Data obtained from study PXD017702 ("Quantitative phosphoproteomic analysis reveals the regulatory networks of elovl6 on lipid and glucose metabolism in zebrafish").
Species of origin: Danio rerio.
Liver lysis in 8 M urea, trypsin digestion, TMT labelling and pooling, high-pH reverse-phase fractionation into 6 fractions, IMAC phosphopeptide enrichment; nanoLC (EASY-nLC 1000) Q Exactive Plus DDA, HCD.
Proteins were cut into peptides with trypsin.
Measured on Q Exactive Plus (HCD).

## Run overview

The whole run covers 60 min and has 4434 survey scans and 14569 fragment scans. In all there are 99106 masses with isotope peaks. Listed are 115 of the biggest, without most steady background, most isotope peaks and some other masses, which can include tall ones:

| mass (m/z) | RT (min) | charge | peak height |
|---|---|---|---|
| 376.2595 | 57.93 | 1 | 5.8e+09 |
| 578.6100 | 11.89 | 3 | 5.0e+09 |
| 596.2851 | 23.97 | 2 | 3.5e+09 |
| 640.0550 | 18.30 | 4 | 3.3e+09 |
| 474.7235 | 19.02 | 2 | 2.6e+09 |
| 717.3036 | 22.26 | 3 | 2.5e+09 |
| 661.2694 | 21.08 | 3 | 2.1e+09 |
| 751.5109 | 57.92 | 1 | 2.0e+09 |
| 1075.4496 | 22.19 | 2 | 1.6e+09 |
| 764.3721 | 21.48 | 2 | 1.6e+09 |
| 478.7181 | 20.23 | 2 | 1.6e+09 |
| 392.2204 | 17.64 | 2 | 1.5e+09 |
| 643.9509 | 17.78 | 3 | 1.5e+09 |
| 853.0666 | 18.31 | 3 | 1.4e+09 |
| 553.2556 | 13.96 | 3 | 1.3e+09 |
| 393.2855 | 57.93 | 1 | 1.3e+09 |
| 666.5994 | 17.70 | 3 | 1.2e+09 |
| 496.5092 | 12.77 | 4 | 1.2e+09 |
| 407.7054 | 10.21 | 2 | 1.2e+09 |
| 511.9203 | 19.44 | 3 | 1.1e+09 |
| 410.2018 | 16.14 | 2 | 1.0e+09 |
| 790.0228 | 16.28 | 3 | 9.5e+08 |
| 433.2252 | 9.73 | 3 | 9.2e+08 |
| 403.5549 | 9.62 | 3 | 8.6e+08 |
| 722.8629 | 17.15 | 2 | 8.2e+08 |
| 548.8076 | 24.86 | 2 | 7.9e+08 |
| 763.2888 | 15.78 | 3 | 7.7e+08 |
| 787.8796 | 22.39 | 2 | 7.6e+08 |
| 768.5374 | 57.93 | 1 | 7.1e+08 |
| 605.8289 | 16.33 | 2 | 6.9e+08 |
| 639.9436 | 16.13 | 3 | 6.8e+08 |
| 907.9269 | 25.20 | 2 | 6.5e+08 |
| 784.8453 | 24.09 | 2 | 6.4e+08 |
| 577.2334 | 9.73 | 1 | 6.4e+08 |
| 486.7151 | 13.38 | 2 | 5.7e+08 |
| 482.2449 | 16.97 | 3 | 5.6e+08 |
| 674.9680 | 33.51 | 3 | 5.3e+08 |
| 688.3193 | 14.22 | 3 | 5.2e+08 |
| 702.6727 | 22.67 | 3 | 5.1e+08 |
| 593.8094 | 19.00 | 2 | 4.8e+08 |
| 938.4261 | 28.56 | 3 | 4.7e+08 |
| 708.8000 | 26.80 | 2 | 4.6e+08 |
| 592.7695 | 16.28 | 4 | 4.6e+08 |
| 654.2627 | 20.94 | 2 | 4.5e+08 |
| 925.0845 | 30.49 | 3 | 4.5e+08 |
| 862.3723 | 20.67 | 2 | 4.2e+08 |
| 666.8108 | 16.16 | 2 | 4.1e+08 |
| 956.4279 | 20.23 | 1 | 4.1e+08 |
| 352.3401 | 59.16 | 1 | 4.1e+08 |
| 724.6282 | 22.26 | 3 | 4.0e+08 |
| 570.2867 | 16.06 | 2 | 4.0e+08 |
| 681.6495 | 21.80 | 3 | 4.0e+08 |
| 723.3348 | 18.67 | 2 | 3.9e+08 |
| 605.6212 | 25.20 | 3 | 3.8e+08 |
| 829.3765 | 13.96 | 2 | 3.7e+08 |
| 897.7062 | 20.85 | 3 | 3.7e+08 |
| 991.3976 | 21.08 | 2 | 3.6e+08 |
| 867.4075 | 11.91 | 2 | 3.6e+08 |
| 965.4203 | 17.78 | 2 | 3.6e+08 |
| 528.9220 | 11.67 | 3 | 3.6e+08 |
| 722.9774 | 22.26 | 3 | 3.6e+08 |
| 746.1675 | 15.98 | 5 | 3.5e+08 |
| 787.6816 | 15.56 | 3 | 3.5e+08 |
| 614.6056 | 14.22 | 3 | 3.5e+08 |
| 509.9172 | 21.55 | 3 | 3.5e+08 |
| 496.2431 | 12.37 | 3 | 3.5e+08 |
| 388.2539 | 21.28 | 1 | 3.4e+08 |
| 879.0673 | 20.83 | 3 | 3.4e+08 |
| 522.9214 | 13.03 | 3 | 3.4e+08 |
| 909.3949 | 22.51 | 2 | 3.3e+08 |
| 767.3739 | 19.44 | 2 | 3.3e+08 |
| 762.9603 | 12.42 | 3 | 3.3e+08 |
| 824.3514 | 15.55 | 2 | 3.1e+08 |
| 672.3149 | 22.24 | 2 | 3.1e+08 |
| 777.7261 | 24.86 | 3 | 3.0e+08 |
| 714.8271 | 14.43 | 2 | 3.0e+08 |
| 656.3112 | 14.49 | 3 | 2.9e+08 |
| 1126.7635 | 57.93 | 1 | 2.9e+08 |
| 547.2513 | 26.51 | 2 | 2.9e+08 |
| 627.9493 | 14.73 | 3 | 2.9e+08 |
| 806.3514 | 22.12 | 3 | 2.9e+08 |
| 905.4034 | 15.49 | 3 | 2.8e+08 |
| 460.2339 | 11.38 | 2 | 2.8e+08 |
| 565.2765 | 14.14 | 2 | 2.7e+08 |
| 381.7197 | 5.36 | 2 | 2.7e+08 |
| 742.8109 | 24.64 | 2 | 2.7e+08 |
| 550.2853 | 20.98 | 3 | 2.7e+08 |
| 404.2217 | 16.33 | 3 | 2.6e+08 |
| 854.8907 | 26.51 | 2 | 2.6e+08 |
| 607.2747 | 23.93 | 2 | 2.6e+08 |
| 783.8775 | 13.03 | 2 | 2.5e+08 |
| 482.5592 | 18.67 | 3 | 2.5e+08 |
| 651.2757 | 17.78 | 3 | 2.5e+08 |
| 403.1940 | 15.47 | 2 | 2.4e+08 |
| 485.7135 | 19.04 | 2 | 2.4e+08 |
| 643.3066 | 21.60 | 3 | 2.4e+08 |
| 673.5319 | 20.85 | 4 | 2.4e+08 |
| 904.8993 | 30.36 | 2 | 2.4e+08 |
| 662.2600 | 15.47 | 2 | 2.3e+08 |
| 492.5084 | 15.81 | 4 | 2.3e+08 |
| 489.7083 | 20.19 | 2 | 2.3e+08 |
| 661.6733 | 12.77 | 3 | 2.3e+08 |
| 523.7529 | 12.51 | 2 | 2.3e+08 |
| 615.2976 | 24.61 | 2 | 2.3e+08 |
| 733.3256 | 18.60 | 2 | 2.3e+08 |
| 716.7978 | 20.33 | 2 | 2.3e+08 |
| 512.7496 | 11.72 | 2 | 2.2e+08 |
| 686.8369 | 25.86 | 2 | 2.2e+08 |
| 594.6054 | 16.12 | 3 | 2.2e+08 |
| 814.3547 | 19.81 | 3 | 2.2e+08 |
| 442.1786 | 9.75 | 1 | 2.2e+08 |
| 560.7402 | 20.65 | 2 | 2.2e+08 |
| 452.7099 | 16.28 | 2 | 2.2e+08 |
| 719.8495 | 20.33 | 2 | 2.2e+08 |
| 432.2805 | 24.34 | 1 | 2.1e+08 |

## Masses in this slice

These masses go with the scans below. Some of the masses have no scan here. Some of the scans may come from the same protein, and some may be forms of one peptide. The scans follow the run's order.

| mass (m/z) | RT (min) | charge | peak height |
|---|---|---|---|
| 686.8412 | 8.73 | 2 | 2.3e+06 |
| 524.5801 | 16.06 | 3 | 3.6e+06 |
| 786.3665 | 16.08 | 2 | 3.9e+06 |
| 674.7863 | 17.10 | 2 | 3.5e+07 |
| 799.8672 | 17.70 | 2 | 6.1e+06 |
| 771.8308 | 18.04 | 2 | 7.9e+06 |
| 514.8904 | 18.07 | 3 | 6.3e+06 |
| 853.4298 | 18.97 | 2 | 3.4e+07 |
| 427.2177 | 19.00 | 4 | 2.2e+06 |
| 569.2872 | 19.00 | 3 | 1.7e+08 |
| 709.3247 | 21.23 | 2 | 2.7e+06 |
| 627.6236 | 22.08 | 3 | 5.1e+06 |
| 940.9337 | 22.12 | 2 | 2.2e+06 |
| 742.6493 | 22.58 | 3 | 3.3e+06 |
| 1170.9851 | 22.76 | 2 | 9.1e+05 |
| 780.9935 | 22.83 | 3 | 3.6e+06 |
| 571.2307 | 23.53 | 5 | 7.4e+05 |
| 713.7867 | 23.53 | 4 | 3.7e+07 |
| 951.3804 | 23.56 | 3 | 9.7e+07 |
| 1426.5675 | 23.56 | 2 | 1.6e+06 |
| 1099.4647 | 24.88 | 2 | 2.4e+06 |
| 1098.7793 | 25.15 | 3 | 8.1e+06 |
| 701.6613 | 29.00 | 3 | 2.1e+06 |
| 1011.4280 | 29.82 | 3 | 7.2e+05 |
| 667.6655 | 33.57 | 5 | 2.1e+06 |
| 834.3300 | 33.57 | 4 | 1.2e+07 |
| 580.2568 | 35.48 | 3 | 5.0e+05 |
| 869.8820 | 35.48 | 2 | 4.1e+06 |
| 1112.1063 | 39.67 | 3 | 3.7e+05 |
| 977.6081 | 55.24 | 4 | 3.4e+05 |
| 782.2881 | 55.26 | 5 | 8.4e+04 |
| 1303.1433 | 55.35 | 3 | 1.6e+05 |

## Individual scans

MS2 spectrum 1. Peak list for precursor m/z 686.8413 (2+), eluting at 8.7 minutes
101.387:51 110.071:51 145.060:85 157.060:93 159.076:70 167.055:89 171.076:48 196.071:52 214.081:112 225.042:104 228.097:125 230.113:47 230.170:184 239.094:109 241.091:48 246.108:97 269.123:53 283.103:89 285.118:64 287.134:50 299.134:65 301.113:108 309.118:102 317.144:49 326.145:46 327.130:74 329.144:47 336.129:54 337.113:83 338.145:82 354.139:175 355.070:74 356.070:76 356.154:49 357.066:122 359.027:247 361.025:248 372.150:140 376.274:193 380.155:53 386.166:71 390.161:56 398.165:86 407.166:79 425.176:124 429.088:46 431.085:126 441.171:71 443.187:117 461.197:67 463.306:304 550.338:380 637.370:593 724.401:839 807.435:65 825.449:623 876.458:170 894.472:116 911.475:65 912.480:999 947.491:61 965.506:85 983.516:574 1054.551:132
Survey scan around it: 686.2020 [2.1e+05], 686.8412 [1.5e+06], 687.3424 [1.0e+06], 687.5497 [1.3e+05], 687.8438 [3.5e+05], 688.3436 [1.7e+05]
Assignments: 376.274 is y1, 463.306 is y2, 550.338 is y3, 637.370 is y4, 724.401 is y5, 825.449 is y6, 912.480 is y7, 983.516 is y8, 1054.551 is y9, 145.060 is b2, 390.161 is b5, 461.197 is b6, 807.435 is y6-H2O, 894.472 is y7-H2O, 965.506 is y8-H2O, 214.081 is b3-H2O, 301.113 is b4-H2O, 372.150 is b5-H2O, 443.187 is b6-H2O, 159.076 is int. SA, 228.097 is int. SSA-H2O, 230.113 is int. SAA, 246.108 is int. SSA, 317.144 is int. SSAA, 230.170 is tag ion
ID: GSSSAASTSSSSK(+229.16), probability 0.99

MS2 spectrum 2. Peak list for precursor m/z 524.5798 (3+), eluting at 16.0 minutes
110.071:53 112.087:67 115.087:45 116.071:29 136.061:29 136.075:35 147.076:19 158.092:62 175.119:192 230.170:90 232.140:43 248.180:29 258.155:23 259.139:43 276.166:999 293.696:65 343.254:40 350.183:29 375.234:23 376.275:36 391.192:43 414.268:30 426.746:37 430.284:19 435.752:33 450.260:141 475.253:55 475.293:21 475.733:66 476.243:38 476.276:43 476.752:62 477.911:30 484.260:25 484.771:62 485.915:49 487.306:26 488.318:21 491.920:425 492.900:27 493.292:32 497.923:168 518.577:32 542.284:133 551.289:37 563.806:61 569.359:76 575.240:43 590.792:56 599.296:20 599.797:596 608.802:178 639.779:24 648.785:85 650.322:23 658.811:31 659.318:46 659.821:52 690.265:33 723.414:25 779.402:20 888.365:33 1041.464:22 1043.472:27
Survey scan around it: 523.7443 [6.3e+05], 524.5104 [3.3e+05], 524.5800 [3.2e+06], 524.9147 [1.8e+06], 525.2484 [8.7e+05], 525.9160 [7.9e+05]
Assignments: 175.119 is y1, 276.166 is y2, 391.192 is y3, 343.254 is b1, 430.284 is b2, 293.696 is b3++, 450.260 is b6++, 648.785 is b9++, 158.092 is y1-NH3, 258.155 is y2-H2O, 259.139 is y2-NH3, 575.240 is y5-H3PO4, 690.265 is y6-H3PO4, 888.365 is y8-H3PO4, 569.359 is b3-NH3, 484.771 is b7-H3PO4++, 542.284 is b8-H3PO4++, 599.797 is b9-H3PO4++, 639.779 is b9-H2O++, 650.322 is b10-H3PO4++, 491.920 is p-H3PO4+++, 518.577 is p-H2O+++, 112.087 is imm. R-NH3, 230.170 is tag ion
ID: (+229.16)-ISRPTDS(+79.97)DDTR, probability 0.99

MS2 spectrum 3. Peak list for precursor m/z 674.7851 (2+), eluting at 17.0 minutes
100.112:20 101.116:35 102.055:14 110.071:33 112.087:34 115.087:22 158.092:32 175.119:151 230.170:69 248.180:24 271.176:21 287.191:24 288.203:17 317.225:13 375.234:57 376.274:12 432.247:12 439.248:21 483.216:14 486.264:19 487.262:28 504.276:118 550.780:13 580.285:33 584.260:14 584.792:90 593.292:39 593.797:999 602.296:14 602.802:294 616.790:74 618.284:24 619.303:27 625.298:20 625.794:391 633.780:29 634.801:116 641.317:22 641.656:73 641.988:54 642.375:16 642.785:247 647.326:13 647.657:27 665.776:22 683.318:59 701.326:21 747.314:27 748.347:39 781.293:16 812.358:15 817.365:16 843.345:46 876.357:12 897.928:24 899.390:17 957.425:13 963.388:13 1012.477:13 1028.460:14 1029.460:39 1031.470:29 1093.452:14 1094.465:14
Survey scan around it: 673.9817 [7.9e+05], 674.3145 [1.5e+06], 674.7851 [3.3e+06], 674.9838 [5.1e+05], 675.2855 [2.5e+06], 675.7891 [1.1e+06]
Assignments: 175.119 is y1, 288.203 is y2, 375.234 is y3, 504.276 is y4, 619.303 is y5, 748.347 is y6, 287.191 is b1, 158.092 is y1-NH3, 271.176 is y2-NH3, 486.264 is y4-H2O, 817.365 is y7-H3PO4, 747.314 is b5-H3PO4, 781.293 is b5-CH4SO, 876.357 is b6-H3PO4, 963.388 is b7-H3PO4, 625.794 is p-H3PO4++, 642.785 is p-CH4SO++, 665.776 is p-H2O++, 102.055 is imm. E, 112.087 is imm. R-NH3, 230.170 is tag ion
ID: (+229.16)-GM(+15.99)S(+79.97)EDESLR, probability 0.99

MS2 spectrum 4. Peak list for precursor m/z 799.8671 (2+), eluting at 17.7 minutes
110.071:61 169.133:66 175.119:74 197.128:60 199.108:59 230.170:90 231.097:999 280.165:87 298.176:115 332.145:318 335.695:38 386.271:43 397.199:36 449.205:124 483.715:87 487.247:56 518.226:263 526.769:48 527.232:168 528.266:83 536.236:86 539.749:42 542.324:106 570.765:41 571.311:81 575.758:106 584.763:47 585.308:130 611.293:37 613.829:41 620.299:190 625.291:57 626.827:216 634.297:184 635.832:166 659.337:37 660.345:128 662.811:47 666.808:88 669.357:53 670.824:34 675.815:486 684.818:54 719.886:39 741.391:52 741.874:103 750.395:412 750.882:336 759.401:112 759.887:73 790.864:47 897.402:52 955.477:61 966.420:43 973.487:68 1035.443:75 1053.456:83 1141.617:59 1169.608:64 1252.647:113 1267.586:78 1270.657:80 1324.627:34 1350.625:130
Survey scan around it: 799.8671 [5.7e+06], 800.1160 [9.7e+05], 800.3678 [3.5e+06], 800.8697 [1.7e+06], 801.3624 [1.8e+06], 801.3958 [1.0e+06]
Assignments: 231.097 is y2, 332.145 is y3, 528.266 is y5, 386.271 is b1, 897.402 is b5, 536.236 is b7++, 584.763 is b8++, 1267.586 is b9, 634.297 is b9++, 684.818 is b10++, 542.324 is b3-H3PO4, 966.420 is b6-H2O, 483.715 is b6-H2O++, 973.487 is b7-H3PO4, 1053.456 is b7-H2O, 487.247 is b7-H3PO4++, 527.232 is b7-H2O++, 575.758 is b8-H2O++, 1169.608 is b9-H3PO4, 585.308 is b9-H3PO4++, 625.291 is b9-H2O++, 1270.657 is b10-H3PO4, 1350.625 is b10-H2O, 635.832 is b10-H3PO4++, 675.815 is b10-H2O++, 750.882 is p-H3PO4++, 790.864 is p-H2O++, 169.133 is int. PV-CO, 197.128 is int. PV, 199.108 is int. TP, 280.165 is int. PVT-H2O, 298.176 is int. PVT, 230.170 is tag ion
ID: (+229.16)-RSS(+79.97)QESSPVTPD, probability 0.60; (+229.16)-RS(+79.97)SQESSPVTPD, probability 0.35

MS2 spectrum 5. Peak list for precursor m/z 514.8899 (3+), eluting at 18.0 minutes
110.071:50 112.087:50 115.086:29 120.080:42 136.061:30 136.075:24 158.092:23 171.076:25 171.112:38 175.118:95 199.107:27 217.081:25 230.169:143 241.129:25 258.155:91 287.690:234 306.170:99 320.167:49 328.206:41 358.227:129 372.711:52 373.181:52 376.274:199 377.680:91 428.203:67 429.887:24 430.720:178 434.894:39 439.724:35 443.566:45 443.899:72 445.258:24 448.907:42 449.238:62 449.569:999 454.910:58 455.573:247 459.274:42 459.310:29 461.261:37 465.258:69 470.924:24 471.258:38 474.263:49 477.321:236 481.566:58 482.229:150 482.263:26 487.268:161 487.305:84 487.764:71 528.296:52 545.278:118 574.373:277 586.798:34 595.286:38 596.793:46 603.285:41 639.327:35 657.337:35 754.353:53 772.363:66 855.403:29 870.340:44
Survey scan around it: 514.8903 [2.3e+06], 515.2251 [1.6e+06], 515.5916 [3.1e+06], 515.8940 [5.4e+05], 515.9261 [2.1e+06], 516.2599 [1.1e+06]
Assignments: 175.118 is y1, 358.227 is b2, 487.268 is b3, 372.711 is b5++, 158.092 is y1-NH3, 258.155 is y2-H3PO4, 373.181 is y3-H3PO4, 487.764 is b7-H3PO4++, 545.278 is b8-H3PO4++, 459.274 is a3, 482.229 is p-H3PO4+++, 112.087 is imm. R-NH3, 120.080 is imm. F, 230.169 is tag ion
ID: (+229.16)-AGETRFT(+79.97)DT(+79.97)R, probability 0.90; (+229.16)-AGET(+79.97)RFTDT(+79.97)R, probability 0.10

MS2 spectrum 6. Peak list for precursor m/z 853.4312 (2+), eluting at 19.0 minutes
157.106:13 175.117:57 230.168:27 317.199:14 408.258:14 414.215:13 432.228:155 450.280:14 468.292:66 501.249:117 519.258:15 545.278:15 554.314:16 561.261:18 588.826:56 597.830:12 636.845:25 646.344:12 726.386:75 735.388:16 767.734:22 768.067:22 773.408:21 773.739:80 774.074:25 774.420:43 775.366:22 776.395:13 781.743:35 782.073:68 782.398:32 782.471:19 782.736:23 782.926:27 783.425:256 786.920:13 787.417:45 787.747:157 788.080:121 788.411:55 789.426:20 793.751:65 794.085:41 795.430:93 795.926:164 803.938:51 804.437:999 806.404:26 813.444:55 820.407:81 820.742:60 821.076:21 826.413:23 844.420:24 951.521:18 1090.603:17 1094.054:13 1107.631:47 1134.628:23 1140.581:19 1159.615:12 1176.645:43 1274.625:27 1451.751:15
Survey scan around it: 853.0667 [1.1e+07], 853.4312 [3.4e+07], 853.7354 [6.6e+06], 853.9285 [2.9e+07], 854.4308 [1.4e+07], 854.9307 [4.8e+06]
Assignments: 175.117 is y1, 468.292 is y4, 782.471 is y7, 1107.631 is y10, 554.314 is y10++, 1274.625 is y11, 317.199 is b1, 432.228 is b2, 157.106 is y1-H2O, 450.280 is y4-H2O, 1090.603 is y10-NH3, 1176.645 is y11-H3PO4, 588.826 is y11-H3PO4++, 646.344 is y12-H3PO4++, 414.215 is b2-H2O, 501.249 is b3-H3PO4, 826.413 is b6-H3PO4, 1140.581 is b9-H3PO4, 804.437 is p-H3PO4++, 844.420 is p-H2O++, 230.168 is tag ion
ID: (+229.16)-SDS(+79.97)PVEASRPPVR, probability 0.98

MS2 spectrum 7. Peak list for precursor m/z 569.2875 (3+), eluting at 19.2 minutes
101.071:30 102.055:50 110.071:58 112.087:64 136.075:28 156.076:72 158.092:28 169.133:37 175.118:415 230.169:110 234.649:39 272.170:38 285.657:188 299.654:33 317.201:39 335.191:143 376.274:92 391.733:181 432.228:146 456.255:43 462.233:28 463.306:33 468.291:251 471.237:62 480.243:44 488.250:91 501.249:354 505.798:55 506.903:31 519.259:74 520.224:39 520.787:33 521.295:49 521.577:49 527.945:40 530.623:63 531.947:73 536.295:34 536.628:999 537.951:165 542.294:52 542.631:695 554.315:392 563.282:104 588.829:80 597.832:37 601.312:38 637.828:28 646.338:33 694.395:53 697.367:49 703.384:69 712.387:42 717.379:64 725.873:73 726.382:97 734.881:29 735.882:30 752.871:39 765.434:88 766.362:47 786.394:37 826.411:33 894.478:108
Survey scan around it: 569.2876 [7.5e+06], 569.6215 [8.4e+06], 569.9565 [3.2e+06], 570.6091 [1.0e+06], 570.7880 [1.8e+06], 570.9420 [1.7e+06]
Same neutral mass as scan 6, in a different charge state and at about the same time. Shared peaks include scan 6's b1, b2, y1, y4 and y10++.
Assignments: 175.118 is y1, 468.291 is y4, 234.649 is y4++, 391.733 is y7++, 456.255 is y8++, 554.315 is y10++, 317.201 is b1, 432.228 is b2, 766.362 is b12++, 158.092 is y1-NH3, 694.395 is y6-NH3, 765.434 is y7-NH3, 894.478 is y8-NH3, 588.829 is y11-H3PO4++, 646.338 is y12-H3PO4++, 501.249 is b3-H3PO4, 697.367 is b5-H3PO4, 826.411 is b6-H3PO4, 717.379 is b12-H3PO4++, 536.628 is p-H3PO4+++, 563.282 is p-H2O+++, 102.055 is imm. E, 112.087 is imm. R-NH3, 230.169 is tag ion
ID: (+229.16)-SDS(+79.97)PVEASRPPVR, probability 0.99

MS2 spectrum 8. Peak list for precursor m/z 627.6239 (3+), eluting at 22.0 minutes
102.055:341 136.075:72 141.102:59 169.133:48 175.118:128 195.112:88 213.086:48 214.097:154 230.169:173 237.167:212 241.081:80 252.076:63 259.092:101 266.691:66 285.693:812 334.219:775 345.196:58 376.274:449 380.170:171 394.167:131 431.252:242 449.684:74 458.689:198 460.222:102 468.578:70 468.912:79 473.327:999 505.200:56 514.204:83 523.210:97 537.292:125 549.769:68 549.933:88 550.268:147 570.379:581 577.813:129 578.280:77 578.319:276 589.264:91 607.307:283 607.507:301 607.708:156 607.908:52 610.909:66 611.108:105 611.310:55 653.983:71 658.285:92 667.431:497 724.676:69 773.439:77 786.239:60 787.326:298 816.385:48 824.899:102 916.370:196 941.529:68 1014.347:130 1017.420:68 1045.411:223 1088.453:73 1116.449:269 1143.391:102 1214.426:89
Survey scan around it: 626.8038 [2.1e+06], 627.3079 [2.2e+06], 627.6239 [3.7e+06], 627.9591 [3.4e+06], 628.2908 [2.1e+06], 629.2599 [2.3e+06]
Assignments: 376.274 is y1, 473.327 is y2, 237.167 is y2++, 570.379 is y3, 285.693 is y3++, 667.431 is y4, 334.219 is y4++, 345.196 is b1, 460.222 is b2, 589.264 is b3, 1014.347 is b6, 1143.391 is b7, 1214.426 is b8, 658.285 is b4-H3PO4, 787.326 is b5-H3PO4, 916.370 is b6-H3PO4, 1045.411 is b7-H3PO4, 1116.449 is b8-H3PO4, 195.112 is int. PP, 241.081 is int. EE-H2O, 259.092 is int. EE, 102.055 is imm. E, 230.169 is tag ion
ID: (+229.16)-DDES(+79.97)EEEAPPPK(+229.16), probability 0.99

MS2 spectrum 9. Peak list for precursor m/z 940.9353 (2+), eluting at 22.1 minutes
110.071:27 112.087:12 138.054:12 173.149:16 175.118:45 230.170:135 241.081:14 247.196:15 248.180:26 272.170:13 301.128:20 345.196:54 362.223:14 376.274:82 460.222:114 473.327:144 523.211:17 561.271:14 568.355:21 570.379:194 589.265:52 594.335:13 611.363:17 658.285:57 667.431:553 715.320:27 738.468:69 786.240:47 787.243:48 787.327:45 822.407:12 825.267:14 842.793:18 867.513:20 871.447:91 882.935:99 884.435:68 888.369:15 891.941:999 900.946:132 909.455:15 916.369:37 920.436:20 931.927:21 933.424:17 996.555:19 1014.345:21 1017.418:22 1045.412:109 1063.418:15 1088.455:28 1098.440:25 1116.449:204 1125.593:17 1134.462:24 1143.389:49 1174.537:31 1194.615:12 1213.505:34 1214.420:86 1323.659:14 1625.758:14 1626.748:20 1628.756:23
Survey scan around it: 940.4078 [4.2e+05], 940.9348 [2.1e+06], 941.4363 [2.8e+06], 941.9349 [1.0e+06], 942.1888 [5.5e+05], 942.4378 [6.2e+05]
The same neutral mass as scan 8, in a different charge state and at about the same time. The peaks in common include scan 8's b3, b6, b7, b8, y1, y2, y3 and y4.
Assignments: 376.274 is y1, 473.327 is y2, 570.379 is y3, 667.431 is y4, 738.468 is y5, 867.513 is y6, 996.555 is y7, 1125.593 is y8, 345.196 is b1, 460.222 is b2, 589.265 is b3, 1014.345 is b6, 1143.389 is b7, 1214.420 is b8, 1194.615 is y9-H3PO4, 1323.659 is y10-H3PO4, 658.285 is b4-H3PO4, 787.327 is b5-H3PO4, 916.369 is b6-H3PO4, 1045.412 is b7-H3PO4, 1116.449 is b8-H3PO4, 1213.505 is b9-H3PO4, 561.271 is a3, 891.941 is p-H3PO4++, 931.927 is p-H2O++, 230.170 is tag ion
ID: (+229.16)-DDES(+79.97)EEEAPPPK(+229.16), probability 0.99

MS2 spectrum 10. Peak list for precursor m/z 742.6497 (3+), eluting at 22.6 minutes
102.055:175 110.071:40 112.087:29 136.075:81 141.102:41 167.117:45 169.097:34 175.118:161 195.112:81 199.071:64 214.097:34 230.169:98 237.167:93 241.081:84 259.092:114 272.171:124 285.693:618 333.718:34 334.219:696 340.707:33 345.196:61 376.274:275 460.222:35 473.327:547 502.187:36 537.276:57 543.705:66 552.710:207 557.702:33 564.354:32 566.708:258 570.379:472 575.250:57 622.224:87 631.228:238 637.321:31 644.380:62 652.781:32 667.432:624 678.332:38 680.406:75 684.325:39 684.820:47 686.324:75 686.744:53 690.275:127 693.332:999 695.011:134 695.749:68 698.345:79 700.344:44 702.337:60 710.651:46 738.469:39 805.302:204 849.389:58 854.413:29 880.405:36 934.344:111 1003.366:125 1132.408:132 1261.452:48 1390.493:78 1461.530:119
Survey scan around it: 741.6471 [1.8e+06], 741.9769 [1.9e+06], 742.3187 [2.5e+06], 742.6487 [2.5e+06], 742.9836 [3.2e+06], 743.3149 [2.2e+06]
Relative to scan 9, the neutral mass is about 345.07 Da heavier. The peaks in common include that scan's b1, b2, y1, y2, y3, y4 and y5. Moved by the same mass: that scan's b3 to 934.344 (b6 here).
Assignments: 376.274 is y1, 473.327 is y2, 237.167 is y2++, 570.379 is y3, 285.693 is y3++, 667.432 is y4, 334.219 is y4++, 738.469 is y5, 345.196 is b1, 460.222 is b2, 575.250 is b3, 690.275 is b4, 805.302 is b5, 934.344 is b6, 1003.366 is b7-H3PO4, 1132.408 is b8-H3PO4, 1261.452 is b9-H3PO4, 1390.493 is b10-H3PO4, 1461.530 is b11-H3PO4, 141.102 is int. AP-CO, 167.117 is int. PP-CO, 169.097 is int. AP, 195.112 is int. PP, 241.081 is int. EE-H2O, 259.092 is int. EE, 102.055 is imm. E, 230.169 is tag ion
ID: (+229.16)-DDDDDES(+79.97)EEEAPPPK(+229.16), probability 0.99

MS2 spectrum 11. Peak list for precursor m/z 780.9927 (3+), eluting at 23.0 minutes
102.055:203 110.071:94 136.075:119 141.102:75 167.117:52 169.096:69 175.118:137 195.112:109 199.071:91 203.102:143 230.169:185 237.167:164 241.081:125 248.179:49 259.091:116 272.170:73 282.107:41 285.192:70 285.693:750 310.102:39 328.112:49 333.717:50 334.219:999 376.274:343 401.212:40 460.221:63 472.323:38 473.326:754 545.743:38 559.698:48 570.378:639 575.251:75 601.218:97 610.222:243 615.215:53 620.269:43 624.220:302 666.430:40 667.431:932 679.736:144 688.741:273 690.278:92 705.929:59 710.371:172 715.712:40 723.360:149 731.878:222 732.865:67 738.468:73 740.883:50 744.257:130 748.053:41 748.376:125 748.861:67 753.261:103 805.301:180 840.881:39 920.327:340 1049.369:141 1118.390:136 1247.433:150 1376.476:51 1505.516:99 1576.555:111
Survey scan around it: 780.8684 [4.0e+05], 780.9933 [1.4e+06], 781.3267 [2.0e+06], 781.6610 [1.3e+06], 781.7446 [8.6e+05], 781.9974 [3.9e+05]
Compared with scan 10, this peptide measures about 115.03 Da heavier. The peaks in common include that scan's y1, y2, y2++, y3, y3++, y4, y4++ and y5. Shifted by that mass: that scan's b6 to 1049.369 (b7 here).
Assignments: 376.274 is y1, 473.326 is y2, 237.167 is y2++, 570.378 is y3, 285.693 is y3++, 667.431 is y4, 334.219 is y4++, 738.468 is y5, 460.221 is b2, 575.251 is b3, 690.278 is b4, 805.301 is b5, 920.327 is b6, 1049.369 is b7, 1118.390 is b8-H3PO4, 1247.433 is b9-H3PO4, 1376.476 is b10-H3PO4, 1505.516 is b11-H3PO4, 1576.555 is b12-H3PO4, 141.102 is int. AP-CO, 167.117 is int. PP-CO, 169.096 is int. AP, 195.112 is int. PP, 241.081 is int. EE-H2O, 259.091 is int. EE, 102.055 is imm. E, 230.169 is tag ion
ID: (+229.16)-DDDDDDES(+79.97)EEEAPPPK(+229.16), probability 0.99

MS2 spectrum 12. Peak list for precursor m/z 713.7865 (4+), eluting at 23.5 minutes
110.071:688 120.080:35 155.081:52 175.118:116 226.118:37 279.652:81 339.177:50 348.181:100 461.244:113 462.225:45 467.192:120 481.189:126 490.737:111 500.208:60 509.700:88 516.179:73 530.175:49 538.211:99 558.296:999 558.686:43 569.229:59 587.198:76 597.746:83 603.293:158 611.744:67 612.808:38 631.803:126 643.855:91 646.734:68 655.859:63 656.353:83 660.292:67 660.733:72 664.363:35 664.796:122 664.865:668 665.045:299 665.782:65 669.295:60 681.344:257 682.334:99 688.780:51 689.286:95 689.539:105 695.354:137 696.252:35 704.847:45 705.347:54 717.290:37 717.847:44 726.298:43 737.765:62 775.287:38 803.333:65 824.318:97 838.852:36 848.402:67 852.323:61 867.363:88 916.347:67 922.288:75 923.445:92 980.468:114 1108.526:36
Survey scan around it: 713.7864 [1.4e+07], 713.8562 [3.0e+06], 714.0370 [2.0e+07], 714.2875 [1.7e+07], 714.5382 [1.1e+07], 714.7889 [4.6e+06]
Assignments: 175.118 is y1, 461.244 is y5, 558.296 is y6, 279.652 is y6++, 695.354 is y7, 348.181 is y7++, 923.445 is y9, 462.225 is y9++, 980.468 is y10, 490.737 is y10++, 1108.526 is y12, 603.293 is y13++, 631.803 is y14++, 682.334 is y15++, 717.847 is y16++, 848.402 is y19++, 500.208 is b4, 339.177 is y7-H2O++, 569.229 is b5-H3PO4, 922.288 is b8-H3PO4, 530.175 is b9-H3PO4++, 558.686 is b10-H3PO4++, 587.198 is b11-H3PO4++, 660.733 is b12-H3PO4++, 696.252 is b13-H3PO4++, 775.287 is b15-H3PO4++, 852.323 is b17-H3PO4++, 916.347 is b19-H3PO4++, 689.286 is p-H3PO4++++, 155.081 is int. GP, 226.118 is int. PGA, 110.071 is imm. H, 120.080 is imm. F, 689.539 is p-H3PO4++++ isotope
ID: (+42.01)-ADRDS(+79.97)GS(+79.97)EHGGFATGPGAGPMHPGAASR, probability 0.99

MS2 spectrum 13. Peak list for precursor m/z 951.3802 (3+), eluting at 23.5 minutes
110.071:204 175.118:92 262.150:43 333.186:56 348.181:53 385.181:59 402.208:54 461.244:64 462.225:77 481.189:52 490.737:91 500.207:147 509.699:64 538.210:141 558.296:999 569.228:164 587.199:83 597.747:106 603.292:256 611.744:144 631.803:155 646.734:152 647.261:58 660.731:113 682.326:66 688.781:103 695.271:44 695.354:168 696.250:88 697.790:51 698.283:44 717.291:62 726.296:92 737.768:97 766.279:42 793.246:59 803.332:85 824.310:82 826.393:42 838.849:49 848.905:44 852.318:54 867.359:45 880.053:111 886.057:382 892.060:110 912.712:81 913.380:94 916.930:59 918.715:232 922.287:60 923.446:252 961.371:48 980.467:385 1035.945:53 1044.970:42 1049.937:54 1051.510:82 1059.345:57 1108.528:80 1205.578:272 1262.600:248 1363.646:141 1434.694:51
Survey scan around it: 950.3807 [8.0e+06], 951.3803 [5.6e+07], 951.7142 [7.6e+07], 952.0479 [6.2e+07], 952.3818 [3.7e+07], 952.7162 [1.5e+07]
Same neutral mass as scan 12, at another charge and at about the same time. Recurring here: that scan's y9, y9++, y10, y10++, y12, y13++, y14++ and y15++.
Assignments: 175.118 is y1, 262.150 is y2, 333.186 is y3, 461.244 is y5, 558.296 is y6, 695.354 is y7, 348.181 is y7++, 826.393 is y8, 923.446 is y9, 462.225 is y9++, 980.467 is y10, 490.737 is y10++, 1051.510 is y11, 1108.528 is y12, 1205.578 is y13, 603.292 is y13++, 1262.600 is y14, 631.803 is y14++, 1363.646 is y15, 682.326 is y15++, 1434.694 is y16, 916.930 is y20++, 385.181 is b3, 500.207 is b4, 569.228 is b5-H3PO4, 793.246 is b7-H3PO4, 922.287 is b8-H3PO4, 1059.345 is b9-H3PO4, 587.199 is b11-H3PO4++, 660.731 is b12-H3PO4++, 696.250 is b13-H3PO4++, 852.318 is b17-H3PO4++, 918.715 is p-H3PO4+++, 110.071 is imm. H
ID: (+42.01)-ADRDS(+79.97)GS(+79.97)EHGGFATGPGAGPMHPGAASR, probability 0.99

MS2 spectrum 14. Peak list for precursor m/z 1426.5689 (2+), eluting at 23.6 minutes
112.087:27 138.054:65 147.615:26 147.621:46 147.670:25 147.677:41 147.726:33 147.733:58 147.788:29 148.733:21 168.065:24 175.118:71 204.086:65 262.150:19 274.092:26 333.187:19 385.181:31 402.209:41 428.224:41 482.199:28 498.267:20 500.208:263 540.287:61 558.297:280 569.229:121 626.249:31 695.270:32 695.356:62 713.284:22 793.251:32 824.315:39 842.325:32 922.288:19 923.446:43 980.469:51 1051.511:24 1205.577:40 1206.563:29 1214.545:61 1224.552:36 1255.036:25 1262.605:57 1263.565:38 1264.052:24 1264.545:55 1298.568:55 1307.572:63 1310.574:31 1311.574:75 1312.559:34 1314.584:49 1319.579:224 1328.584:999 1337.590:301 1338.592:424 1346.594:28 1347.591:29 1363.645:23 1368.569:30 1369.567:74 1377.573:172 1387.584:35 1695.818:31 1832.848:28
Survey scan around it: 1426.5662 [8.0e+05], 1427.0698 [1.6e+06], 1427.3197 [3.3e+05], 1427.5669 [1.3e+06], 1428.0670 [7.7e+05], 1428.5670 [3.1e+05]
Same neutral mass as scan 13, at another charge and at about the same time. Shared peaks include that scan's y6, y7, y9, y10, y11, y13, y14 and y15.
Assignments: 175.118 is y1, 262.150 is y2, 333.187 is y3, 558.297 is y6, 695.356 is y7, 923.446 is y9, 980.469 is y10, 1051.511 is y11, 1205.577 is y13, 1262.605 is y14, 1363.645 is y15, 1832.848 is y20, 385.181 is b3, 500.208 is b4, 540.287 is y6-H2O, 482.199 is b4-H2O, 569.229 is b5-H3PO4, 626.249 is b6-H3PO4, 793.251 is b7-H3PO4, 922.288 is b8-H3PO4, 1377.573 is p-H3PO4++, 112.087 is imm. R-NH3
ID: (+42.01)-ADRDS(+79.97)GS(+79.97)EHGGFATGPGAGPMHPGAASR, probability 0.95

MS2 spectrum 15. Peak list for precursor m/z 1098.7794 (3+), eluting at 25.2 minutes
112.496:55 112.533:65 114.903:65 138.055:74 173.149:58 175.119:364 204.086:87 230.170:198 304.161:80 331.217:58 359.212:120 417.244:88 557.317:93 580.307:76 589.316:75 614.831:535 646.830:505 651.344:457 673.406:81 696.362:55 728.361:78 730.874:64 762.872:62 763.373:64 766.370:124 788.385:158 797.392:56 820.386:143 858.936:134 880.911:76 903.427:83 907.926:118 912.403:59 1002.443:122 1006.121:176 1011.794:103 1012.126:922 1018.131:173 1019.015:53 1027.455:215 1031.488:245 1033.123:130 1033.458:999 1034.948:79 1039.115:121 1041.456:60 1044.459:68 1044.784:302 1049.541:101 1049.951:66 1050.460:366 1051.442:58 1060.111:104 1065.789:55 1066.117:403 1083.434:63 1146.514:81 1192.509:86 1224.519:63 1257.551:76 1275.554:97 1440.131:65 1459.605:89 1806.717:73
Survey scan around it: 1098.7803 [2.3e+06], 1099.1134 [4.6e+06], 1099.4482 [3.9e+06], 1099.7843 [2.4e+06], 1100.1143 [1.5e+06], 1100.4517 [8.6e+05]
Assignments: 175.119 is y1, 304.161 is y2, 417.244 is y3, 580.307 is y4, 651.344 is y5, 766.370 is y6, 903.427 is y7, 1031.488 is y8, 1146.514 is y9, 1275.554 is y10, 359.212 is b1, 589.316 is b7++, 646.830 is b8++, 728.361 is b9++, 1257.551 is y10-H2O, 1459.605 is y12-H3PO4, 762.872 is b10-H3PO4++, 820.386 is b11-H3PO4++, 1083.434 is b15-H3PO4++, 331.217 is a1, 1066.117 is p-H3PO4+++, 230.170 is tag ion, 763.373 is b10-H3PO4++ isotope
ID: (+229.16)-EGM(+15.99)K(+229.16)GAEDYS(+79.97)DS(+79.97)DEDQHDAYLER, probability 0.99

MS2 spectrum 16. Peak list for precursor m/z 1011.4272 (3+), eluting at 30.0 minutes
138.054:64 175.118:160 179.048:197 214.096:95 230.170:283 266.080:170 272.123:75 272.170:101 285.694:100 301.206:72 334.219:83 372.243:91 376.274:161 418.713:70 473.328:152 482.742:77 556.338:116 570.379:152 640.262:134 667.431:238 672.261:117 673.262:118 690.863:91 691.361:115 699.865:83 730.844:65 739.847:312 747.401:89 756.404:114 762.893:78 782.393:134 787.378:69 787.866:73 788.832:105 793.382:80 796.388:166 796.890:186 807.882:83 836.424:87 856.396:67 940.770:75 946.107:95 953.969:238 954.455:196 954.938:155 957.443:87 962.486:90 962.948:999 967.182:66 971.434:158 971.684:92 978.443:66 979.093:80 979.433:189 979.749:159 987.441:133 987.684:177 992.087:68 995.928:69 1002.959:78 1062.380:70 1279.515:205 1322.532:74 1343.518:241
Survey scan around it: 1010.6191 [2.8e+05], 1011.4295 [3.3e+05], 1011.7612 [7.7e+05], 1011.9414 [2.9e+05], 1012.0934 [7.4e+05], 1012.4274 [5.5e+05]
Assignments: 376.274 is y1, 473.328 is y2, 570.379 is y3, 285.694 is y3++, 667.431 is y4, 334.219 is y4++, 987.441 is b7, 230.170 is tag ion
ID: (+229.16)-PAEESEDDDDDDESEEEEAPPPK(+229.16), probability 0.90

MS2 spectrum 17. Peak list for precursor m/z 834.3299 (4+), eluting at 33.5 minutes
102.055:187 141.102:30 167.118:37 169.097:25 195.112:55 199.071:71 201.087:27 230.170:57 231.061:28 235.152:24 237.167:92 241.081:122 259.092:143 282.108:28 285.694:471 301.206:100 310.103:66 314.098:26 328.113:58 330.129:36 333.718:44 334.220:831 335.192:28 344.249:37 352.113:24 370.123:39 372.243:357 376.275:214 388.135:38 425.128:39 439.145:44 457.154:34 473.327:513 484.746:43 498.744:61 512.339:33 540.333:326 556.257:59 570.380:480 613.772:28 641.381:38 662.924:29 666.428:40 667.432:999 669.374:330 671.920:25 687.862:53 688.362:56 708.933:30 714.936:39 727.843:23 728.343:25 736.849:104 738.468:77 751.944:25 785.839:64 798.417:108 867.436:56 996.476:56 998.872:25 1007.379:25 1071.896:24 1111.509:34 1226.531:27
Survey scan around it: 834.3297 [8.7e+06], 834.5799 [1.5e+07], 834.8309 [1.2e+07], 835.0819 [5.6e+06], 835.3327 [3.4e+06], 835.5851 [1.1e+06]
Compared with scan 16, the neutral mass is about 302.03 Da heavier. Recurring here: scan 16's y1, y2, y3, y3++, y4 and y4++.
Assignments: 376.275 is y1, 473.327 is y2, 237.167 is y2++, 570.380 is y3, 285.694 is y3++, 667.432 is y4, 334.220 is y4++, 738.468 is y5, 301.206 is b1, 372.243 is b2, 540.333 is b4, 669.374 is b5, 798.417 is b6, 867.436 is b7-H3PO4, 996.476 is b8-H3PO4, 1111.509 is b9-H3PO4, 1226.531 is b10-H3PO4, 344.249 is a2, 512.339 is a4, 641.381 is a5, 141.102 is int. AP-CO, 167.118 is int. PP-CO, 169.097 is int. AP, 195.112 is int. PP, 201.087 is int. AE, 231.061 is int. DD, 241.081 is int. EE-H2O, 259.092 is int. EE, 330.129 is int. AEE, 370.123 is int. EEE-H2O, 388.135 is int. EEE, 102.055 is imm. E, 230.170 is tag ion
ID: (+229.16)-AAPAEES(+79.97)EDDDDDDES(+79.97)EEEEAPPPK(+229.16), probability 0.99

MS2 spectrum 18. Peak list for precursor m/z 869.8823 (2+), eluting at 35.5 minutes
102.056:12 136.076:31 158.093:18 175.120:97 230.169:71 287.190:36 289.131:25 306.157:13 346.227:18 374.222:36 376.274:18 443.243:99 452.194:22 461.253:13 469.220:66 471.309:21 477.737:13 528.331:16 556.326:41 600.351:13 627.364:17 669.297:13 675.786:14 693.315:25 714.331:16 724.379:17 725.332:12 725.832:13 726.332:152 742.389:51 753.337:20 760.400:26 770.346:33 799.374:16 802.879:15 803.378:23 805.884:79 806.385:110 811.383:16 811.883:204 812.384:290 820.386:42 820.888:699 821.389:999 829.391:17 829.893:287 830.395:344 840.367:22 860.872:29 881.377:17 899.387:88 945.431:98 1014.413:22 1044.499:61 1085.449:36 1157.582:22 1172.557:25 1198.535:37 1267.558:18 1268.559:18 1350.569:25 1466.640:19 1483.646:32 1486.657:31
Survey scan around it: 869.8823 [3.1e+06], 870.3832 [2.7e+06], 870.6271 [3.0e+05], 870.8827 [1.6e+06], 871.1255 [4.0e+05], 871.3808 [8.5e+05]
Assignments: 175.120 is y1, 306.157 is y2, 469.220 is y3, 669.297 is y5, 770.346 is y6, 899.387 is y7, 1014.413 is y8, 1085.449 is y9, 1198.535 is y10, 287.190 is b1, 374.222 is b2, 725.332 is b5, 840.367 is b6, 158.093 is y1-NH3, 289.131 is y2-NH3, 452.194 is y3-NH3, 881.377 is y7-H2O, 1267.558 is y11-H3PO4, 443.243 is b3-H3PO4, 556.326 is b4-H3PO4, 627.364 is b5-H3PO4, 742.389 is b6-H3PO4, 1172.557 is b10-H3PO4, 346.227 is a2, 820.888 is p-H3PO4++, 860.872 is p-H2O++, 102.056 is imm. E, 136.076 is imm. Y, 230.169 is tag ion, 821.389 is p-H3PO4++ isotope, 1268.559 is y11-H3PO4 isotope
ID: (+229.16)-GSS(+79.97)IADETAEYMR, probability 0.98

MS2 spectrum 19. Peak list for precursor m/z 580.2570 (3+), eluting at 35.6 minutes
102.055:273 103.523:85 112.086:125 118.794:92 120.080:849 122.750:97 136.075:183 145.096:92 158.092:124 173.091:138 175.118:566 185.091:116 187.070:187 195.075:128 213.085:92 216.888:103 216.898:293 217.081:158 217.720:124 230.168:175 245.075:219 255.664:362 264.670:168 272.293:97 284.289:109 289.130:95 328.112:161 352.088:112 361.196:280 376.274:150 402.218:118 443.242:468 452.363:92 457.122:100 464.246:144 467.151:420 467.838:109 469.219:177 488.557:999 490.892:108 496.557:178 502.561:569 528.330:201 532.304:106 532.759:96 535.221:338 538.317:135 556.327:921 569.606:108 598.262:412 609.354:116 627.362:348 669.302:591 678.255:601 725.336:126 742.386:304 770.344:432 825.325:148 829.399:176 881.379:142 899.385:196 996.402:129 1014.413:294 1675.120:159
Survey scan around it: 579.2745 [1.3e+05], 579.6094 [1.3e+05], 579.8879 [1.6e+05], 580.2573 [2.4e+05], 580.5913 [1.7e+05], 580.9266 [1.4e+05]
Same neutral mass as scan 18, in a different charge state and at about the same time. The peaks in common include that scan's b5, y1, y3, y5, y6, y7 and y8.
Assignments: 175.118 is y1, 469.219 is y3, 598.262 is y4, 669.302 is y5, 770.344 is y6, 899.385 is y7, 1014.413 is y8, 725.336 is b5, 158.092 is y1-NH3, 289.130 is y2-NH3, 881.379 is y7-H2O, 996.402 is y8-H2O, 443.242 is b3-H3PO4, 556.327 is b4-H3PO4, 627.362 is b5-H3PO4, 742.386 is b6-H3PO4, 467.151 is int. S(+79.97)IAD, 102.055 is imm. E, 112.086 is imm. R-NH3, 136.075 is imm. Y, 230.168 is tag ion
ID: (+229.16)-GSS(+79.97)IADETAEYMR, probability 0.65; (+229.16)-GS(+79.97)SIADETAEYMR, probability 0.35

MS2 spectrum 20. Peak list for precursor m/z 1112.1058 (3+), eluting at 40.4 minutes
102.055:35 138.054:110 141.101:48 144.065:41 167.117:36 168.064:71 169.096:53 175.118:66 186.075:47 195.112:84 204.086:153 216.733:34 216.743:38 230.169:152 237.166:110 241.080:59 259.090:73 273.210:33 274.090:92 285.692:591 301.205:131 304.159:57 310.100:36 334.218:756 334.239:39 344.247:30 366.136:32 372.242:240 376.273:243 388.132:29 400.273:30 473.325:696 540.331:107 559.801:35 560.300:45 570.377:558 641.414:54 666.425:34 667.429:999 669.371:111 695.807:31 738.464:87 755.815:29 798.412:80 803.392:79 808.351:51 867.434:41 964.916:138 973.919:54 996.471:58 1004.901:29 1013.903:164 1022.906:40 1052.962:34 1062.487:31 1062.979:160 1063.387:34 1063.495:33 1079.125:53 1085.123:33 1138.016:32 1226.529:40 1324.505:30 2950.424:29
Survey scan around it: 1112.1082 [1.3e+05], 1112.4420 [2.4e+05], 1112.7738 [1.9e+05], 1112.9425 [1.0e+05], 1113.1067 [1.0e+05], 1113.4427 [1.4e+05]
Same neutral mass as scan 17, in a different charge state, but 7 min later. Shared peaks include scan 17's y1, y2, y2++, y3, y3++, y4, y4++ and y5.
Assignments: 376.273 is y1, 473.325 is y2, 237.166 is y2++, 570.377 is y3, 285.692 is y3++, 667.429 is y4, 334.218 is y4++, 738.464 is y5, 301.205 is b1, 372.242 is b2, 540.331 is b4, 669.371 is b5, 798.412 is b6, 1324.505 is b10, 867.434 is b7-H3PO4, 996.471 is b8-H3PO4, 1226.529 is b10-H3PO4, 273.210 is a1, 344.247 is a2, 141.101 is int. AP-CO, 167.117 is int. PP-CO, 169.096 is int. AP, 195.112 is int. PP, 241.080 is int. EE-H2O, 259.090 is int. EE, 388.132 is int. EEE, 102.055 is imm. E, 230.169 is tag ion
ID: (+229.16)-AAPAEES(+79.97)EDDDDDDES(+79.97)EEEEAPPPK(+229.16), probability 0.99

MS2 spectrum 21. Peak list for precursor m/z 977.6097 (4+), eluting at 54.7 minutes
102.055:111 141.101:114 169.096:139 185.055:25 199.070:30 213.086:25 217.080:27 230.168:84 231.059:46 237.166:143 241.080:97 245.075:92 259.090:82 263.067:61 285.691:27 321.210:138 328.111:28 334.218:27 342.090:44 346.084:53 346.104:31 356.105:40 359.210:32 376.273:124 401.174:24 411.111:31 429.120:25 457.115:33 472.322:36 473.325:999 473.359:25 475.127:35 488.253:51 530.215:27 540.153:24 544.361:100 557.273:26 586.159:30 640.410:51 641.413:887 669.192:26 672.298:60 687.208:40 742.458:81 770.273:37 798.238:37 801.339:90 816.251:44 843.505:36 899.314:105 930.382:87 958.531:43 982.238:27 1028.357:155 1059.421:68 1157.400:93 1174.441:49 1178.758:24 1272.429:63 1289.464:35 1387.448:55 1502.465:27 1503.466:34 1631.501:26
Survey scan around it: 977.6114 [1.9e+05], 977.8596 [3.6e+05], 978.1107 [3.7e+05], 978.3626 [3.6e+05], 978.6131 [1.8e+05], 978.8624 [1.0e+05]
Assignments: 376.273 is y1, 473.325 is y2, 237.166 is y2++, 544.361 is y3, 641.413 is y4, 321.210 is y4++, 742.458 is y5, 843.505 is y6, 958.531 is y7, 359.210 is b1, 488.253 is b2, 770.273 is b4, 899.314 is b5, 1028.357 is b6, 1157.400 is b7, 1272.429 is b8, 1387.448 is b9, 1502.465 is b10, 557.273 is b3-H3PO4, 672.298 is b4-H3PO4, 801.339 is b5-H3PO4, 930.382 is b6-H3PO4, 1059.421 is b7-H3PO4, 1174.441 is b8-H3PO4, 1289.464 is b9-H3PO4, 141.101 is int. PA-CO, 169.096 is int. PA, 199.070 is int. DT-H2O, 217.080 is int. DT, 231.059 is int. DD, 241.080 is int. EE-H2O, 245.075 is int. DE, 259.090 is int. EE, 263.067 is int. M(+15.99)D, 346.084 is int. DDD, 475.127 is int. EDDD, 102.055 is imm. E, 230.168 is tag ion, 1503.466 is b10 isotope
ID: (+229.16)-EES(+79.97)DEEEDDDEEEDDS(+79.97)EEEEM(+15.99)DTTPAPK(+229.16), probability 0.99

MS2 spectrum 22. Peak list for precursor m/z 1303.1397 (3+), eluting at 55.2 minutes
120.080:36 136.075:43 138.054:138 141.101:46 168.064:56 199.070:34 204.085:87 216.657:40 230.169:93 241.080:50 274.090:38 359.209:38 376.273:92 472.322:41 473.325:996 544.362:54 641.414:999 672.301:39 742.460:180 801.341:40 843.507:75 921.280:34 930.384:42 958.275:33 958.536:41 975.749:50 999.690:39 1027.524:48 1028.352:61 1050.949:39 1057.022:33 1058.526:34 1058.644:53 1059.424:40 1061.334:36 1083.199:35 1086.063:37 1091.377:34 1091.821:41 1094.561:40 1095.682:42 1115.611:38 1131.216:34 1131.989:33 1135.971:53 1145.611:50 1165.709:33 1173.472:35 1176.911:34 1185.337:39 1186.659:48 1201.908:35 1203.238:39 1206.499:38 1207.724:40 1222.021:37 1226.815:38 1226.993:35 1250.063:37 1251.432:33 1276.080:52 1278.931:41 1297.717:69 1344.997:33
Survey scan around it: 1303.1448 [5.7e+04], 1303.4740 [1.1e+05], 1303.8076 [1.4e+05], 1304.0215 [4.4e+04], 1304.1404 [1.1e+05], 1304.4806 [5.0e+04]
The same neutral mass as scan 21, at another charge. The peaks in common include that scan's b6, y1, y2, y3, y4, y5, y6 and y7.
Assignments: 376.273 is y1, 473.325 is y2, 544.362 is y3, 641.414 is y4, 742.460 is y5, 843.507 is y6, 958.536 is y7, 359.209 is b1, 1028.352 is b6, 672.301 is b4-H3PO4, 801.341 is b5-H3PO4, 930.384 is b6-H3PO4, 1059.424 is b7-H3PO4, 230.169 is tag ion
ID: (+229.16)-EES(+79.97)DEEEDDDEEEDDS(+79.97)EEEEM(+15.99)DTTPAPK(+229.16), probability 0.90

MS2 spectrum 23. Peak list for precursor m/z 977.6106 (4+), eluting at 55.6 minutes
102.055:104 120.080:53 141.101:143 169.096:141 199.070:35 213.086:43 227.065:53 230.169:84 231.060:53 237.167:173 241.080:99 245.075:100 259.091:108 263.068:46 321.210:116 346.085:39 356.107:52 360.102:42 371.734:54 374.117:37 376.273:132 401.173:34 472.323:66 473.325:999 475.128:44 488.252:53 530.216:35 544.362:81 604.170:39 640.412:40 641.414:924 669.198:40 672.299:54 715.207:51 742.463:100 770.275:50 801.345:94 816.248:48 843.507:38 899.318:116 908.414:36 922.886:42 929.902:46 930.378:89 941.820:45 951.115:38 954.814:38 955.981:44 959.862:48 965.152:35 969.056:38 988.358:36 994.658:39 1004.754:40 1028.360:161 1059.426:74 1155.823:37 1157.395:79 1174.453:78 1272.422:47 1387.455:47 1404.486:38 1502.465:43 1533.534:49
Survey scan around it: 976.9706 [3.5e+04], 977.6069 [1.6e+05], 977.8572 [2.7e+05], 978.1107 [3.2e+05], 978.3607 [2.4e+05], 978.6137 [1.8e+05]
The same precursor as scan 21. Recurring here: that scan's y1, y2, y2++, y3, y4, y4++, y5 and y6.
Assignments: 376.273 is y1, 473.325 is y2, 237.167 is y2++, 544.362 is y3, 641.414 is y4, 321.210 is y4++, 742.463 is y5, 371.734 is y5++, 843.507 is y6, 488.252 is b2, 770.275 is b4, 899.318 is b5, 1028.360 is b6, 1157.395 is b7, 1272.422 is b8, 1387.455 is b9, 672.299 is b4-H3PO4, 801.345 is b5-H3PO4, 930.378 is b6-H3PO4, 1059.426 is b7-H3PO4, 1174.453 is b8-H3PO4, 1533.534 is b11-H3PO4, 141.101 is int. PA-CO, 169.096 is int. PA, 227.065 is int. DE-H2O, 231.060 is int. DD, 241.080 is int. EE-H2O, 245.075 is int. DE, 259.091 is int. EE, 263.068 is int. M(+15.99)D, 346.085 is int. DDD, 356.107 is int. DEE-H2O, 360.102 is int. EDD, 374.117 is int. DEE, 475.128 is int. EDDD, 102.055 is imm. E, 230.169 is tag ion
ID: (+229.16)-EES(+79.97)DEEEDDDEEEDDS(+79.97)EEEEM(+15.99)DTTPAPK(+229.16), probability 0.98

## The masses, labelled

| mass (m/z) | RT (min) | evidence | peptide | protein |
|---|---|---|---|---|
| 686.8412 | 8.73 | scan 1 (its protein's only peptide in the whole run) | GSSSAASTSSSSK(+229.16) | mical1 (rests on one peptide) |
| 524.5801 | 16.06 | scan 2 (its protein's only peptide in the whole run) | (+229.16)-ISRPTDS(+79.97)DDTR | hnrnpl (rests on one peptide) |
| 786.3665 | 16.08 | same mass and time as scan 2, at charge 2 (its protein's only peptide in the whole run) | (+229.16)-ISRPTDS(+79.97)DDTR | hnrnpl (rests on one peptide) |
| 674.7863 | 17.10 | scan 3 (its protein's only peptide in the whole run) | (+229.16)-GM(+15.99)S(+79.97)EDESLR | Uncharacterized protein si:ch1073-456m8.1 (A0A8M3AX92) (rests on one peptide) |
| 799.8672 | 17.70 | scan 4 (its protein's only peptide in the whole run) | (+229.16)-RSS(+79.97)QESSPVTPD (site uncertain) | zfyve16 (rests on one peptide) |
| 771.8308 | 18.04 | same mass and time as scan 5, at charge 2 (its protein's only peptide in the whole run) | (+229.16)-AGETRFT(+79.97)DT(+79.97)R (site uncertain) | eef2b (rests on one peptide) |
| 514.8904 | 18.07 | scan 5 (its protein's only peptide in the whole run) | (+229.16)-AGETRFT(+79.97)DT(+79.97)R (site uncertain) | eef2b (rests on one peptide) |
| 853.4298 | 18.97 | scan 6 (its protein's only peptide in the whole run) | (+229.16)-SDS(+79.97)PVEASRPPVR | zfyve16 (rests on one peptide) |
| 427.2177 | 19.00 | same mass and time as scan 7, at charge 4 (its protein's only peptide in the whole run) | (+229.16)-SDS(+79.97)PVEASRPPVR | zfyve16 (rests on one peptide) |
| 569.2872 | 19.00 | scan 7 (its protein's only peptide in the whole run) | (+229.16)-SDS(+79.97)PVEASRPPVR | zfyve16 (rests on one peptide) |
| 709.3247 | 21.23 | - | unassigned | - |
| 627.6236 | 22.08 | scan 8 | (+229.16)-DDES(+79.97)EEEAPPPK(+229.16) | ncl |
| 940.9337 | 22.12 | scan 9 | (+229.16)-DDES(+79.97)EEEAPPPK(+229.16) | ncl |
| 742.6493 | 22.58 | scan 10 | (+229.16)-DDDDDES(+79.97)EEEAPPPK(+229.16) | ncl |
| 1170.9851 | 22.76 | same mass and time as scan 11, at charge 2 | (+229.16)-DDDDDDES(+79.97)EEEAPPPK(+229.16) | ncl |
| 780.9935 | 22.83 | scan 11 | (+229.16)-DDDDDDES(+79.97)EEEAPPPK(+229.16) | ncl |
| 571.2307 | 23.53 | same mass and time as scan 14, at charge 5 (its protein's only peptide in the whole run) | (+42.01)-ADRDS(+79.97)GS(+79.97)EHGGFATGPGAGPMHPGAASR | purab (rests on one peptide) |
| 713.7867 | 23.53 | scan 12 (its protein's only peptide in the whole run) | (+42.01)-ADRDS(+79.97)GS(+79.97)EHGGFATGPGAGPMHPGAASR | purab (rests on one peptide) |
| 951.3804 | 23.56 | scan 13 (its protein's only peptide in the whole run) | (+42.01)-ADRDS(+79.97)GS(+79.97)EHGGFATGPGAGPMHPGAASR | purab (rests on one peptide) |
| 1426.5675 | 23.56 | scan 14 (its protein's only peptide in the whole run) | (+42.01)-ADRDS(+79.97)GS(+79.97)EHGGFATGPGAGPMHPGAASR | purab (rests on one peptide) |
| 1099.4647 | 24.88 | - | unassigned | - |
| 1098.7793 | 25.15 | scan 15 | (+229.16)-EGM(+15.99)K(+229.16)GAEDYS(+79.97)DS(+79.97)DEDQHDAYLER | ssrp1a |
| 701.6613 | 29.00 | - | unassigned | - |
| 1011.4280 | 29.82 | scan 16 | (+229.16)-PAEESEDDDDDDESEEEEAPPPK(+229.16) | ncl |
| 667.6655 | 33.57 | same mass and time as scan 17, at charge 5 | (+229.16)-AAPAEES(+79.97)EDDDDDDES(+79.97)EEEEAPPPK(+229.16) | ncl |
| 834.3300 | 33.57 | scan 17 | (+229.16)-AAPAEES(+79.97)EDDDDDDES(+79.97)EEEEAPPPK(+229.16) | ncl |
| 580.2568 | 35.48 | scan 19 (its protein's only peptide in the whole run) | (+229.16)-GSS(+79.97)IADETAEYMR (site uncertain) | ppp1r3f (rests on one peptide) |
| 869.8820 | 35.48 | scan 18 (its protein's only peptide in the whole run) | (+229.16)-GSS(+79.97)IADETAEYMR | ppp1r3f (rests on one peptide) |
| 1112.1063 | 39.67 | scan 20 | (+229.16)-AAPAEES(+79.97)EDDDDDDES(+79.97)EEEEAPPPK(+229.16) | ncl |
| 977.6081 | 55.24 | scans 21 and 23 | (+229.16)-EES(+79.97)DEEEDDDEEEDDS(+79.97)EEEEM(+15.99)DTTPAPK(+229.16) | ncl |
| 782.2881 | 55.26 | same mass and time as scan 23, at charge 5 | (+229.16)-EES(+79.97)DEEEDDDEEEDDS(+79.97)EEEEM(+15.99)DTTPAPK(+229.16) | ncl |
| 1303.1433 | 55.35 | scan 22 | (+229.16)-EES(+79.97)DEEEDDDEEEDDS(+79.97)EEEEM(+15.99)DTTPAPK(+229.16) | ncl |

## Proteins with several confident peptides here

- Scans 4, 6 and 7: 2 peptides of Zinc finger FYVE domain-containing protein 16 isoform X1 (zfyve16, A0AC58GL23). These scans cover residues 790-801 and 821-833 of its 1384 residues.
- Scans 8, 9, 10, 11, 16, 17, 20, 21, 22 and 23: 6 peptides of Nucleolin (ncl, B8JLQ3). These scans cover residues 79-90, 118-133, 156-180 and 197-224 of its 704 residues.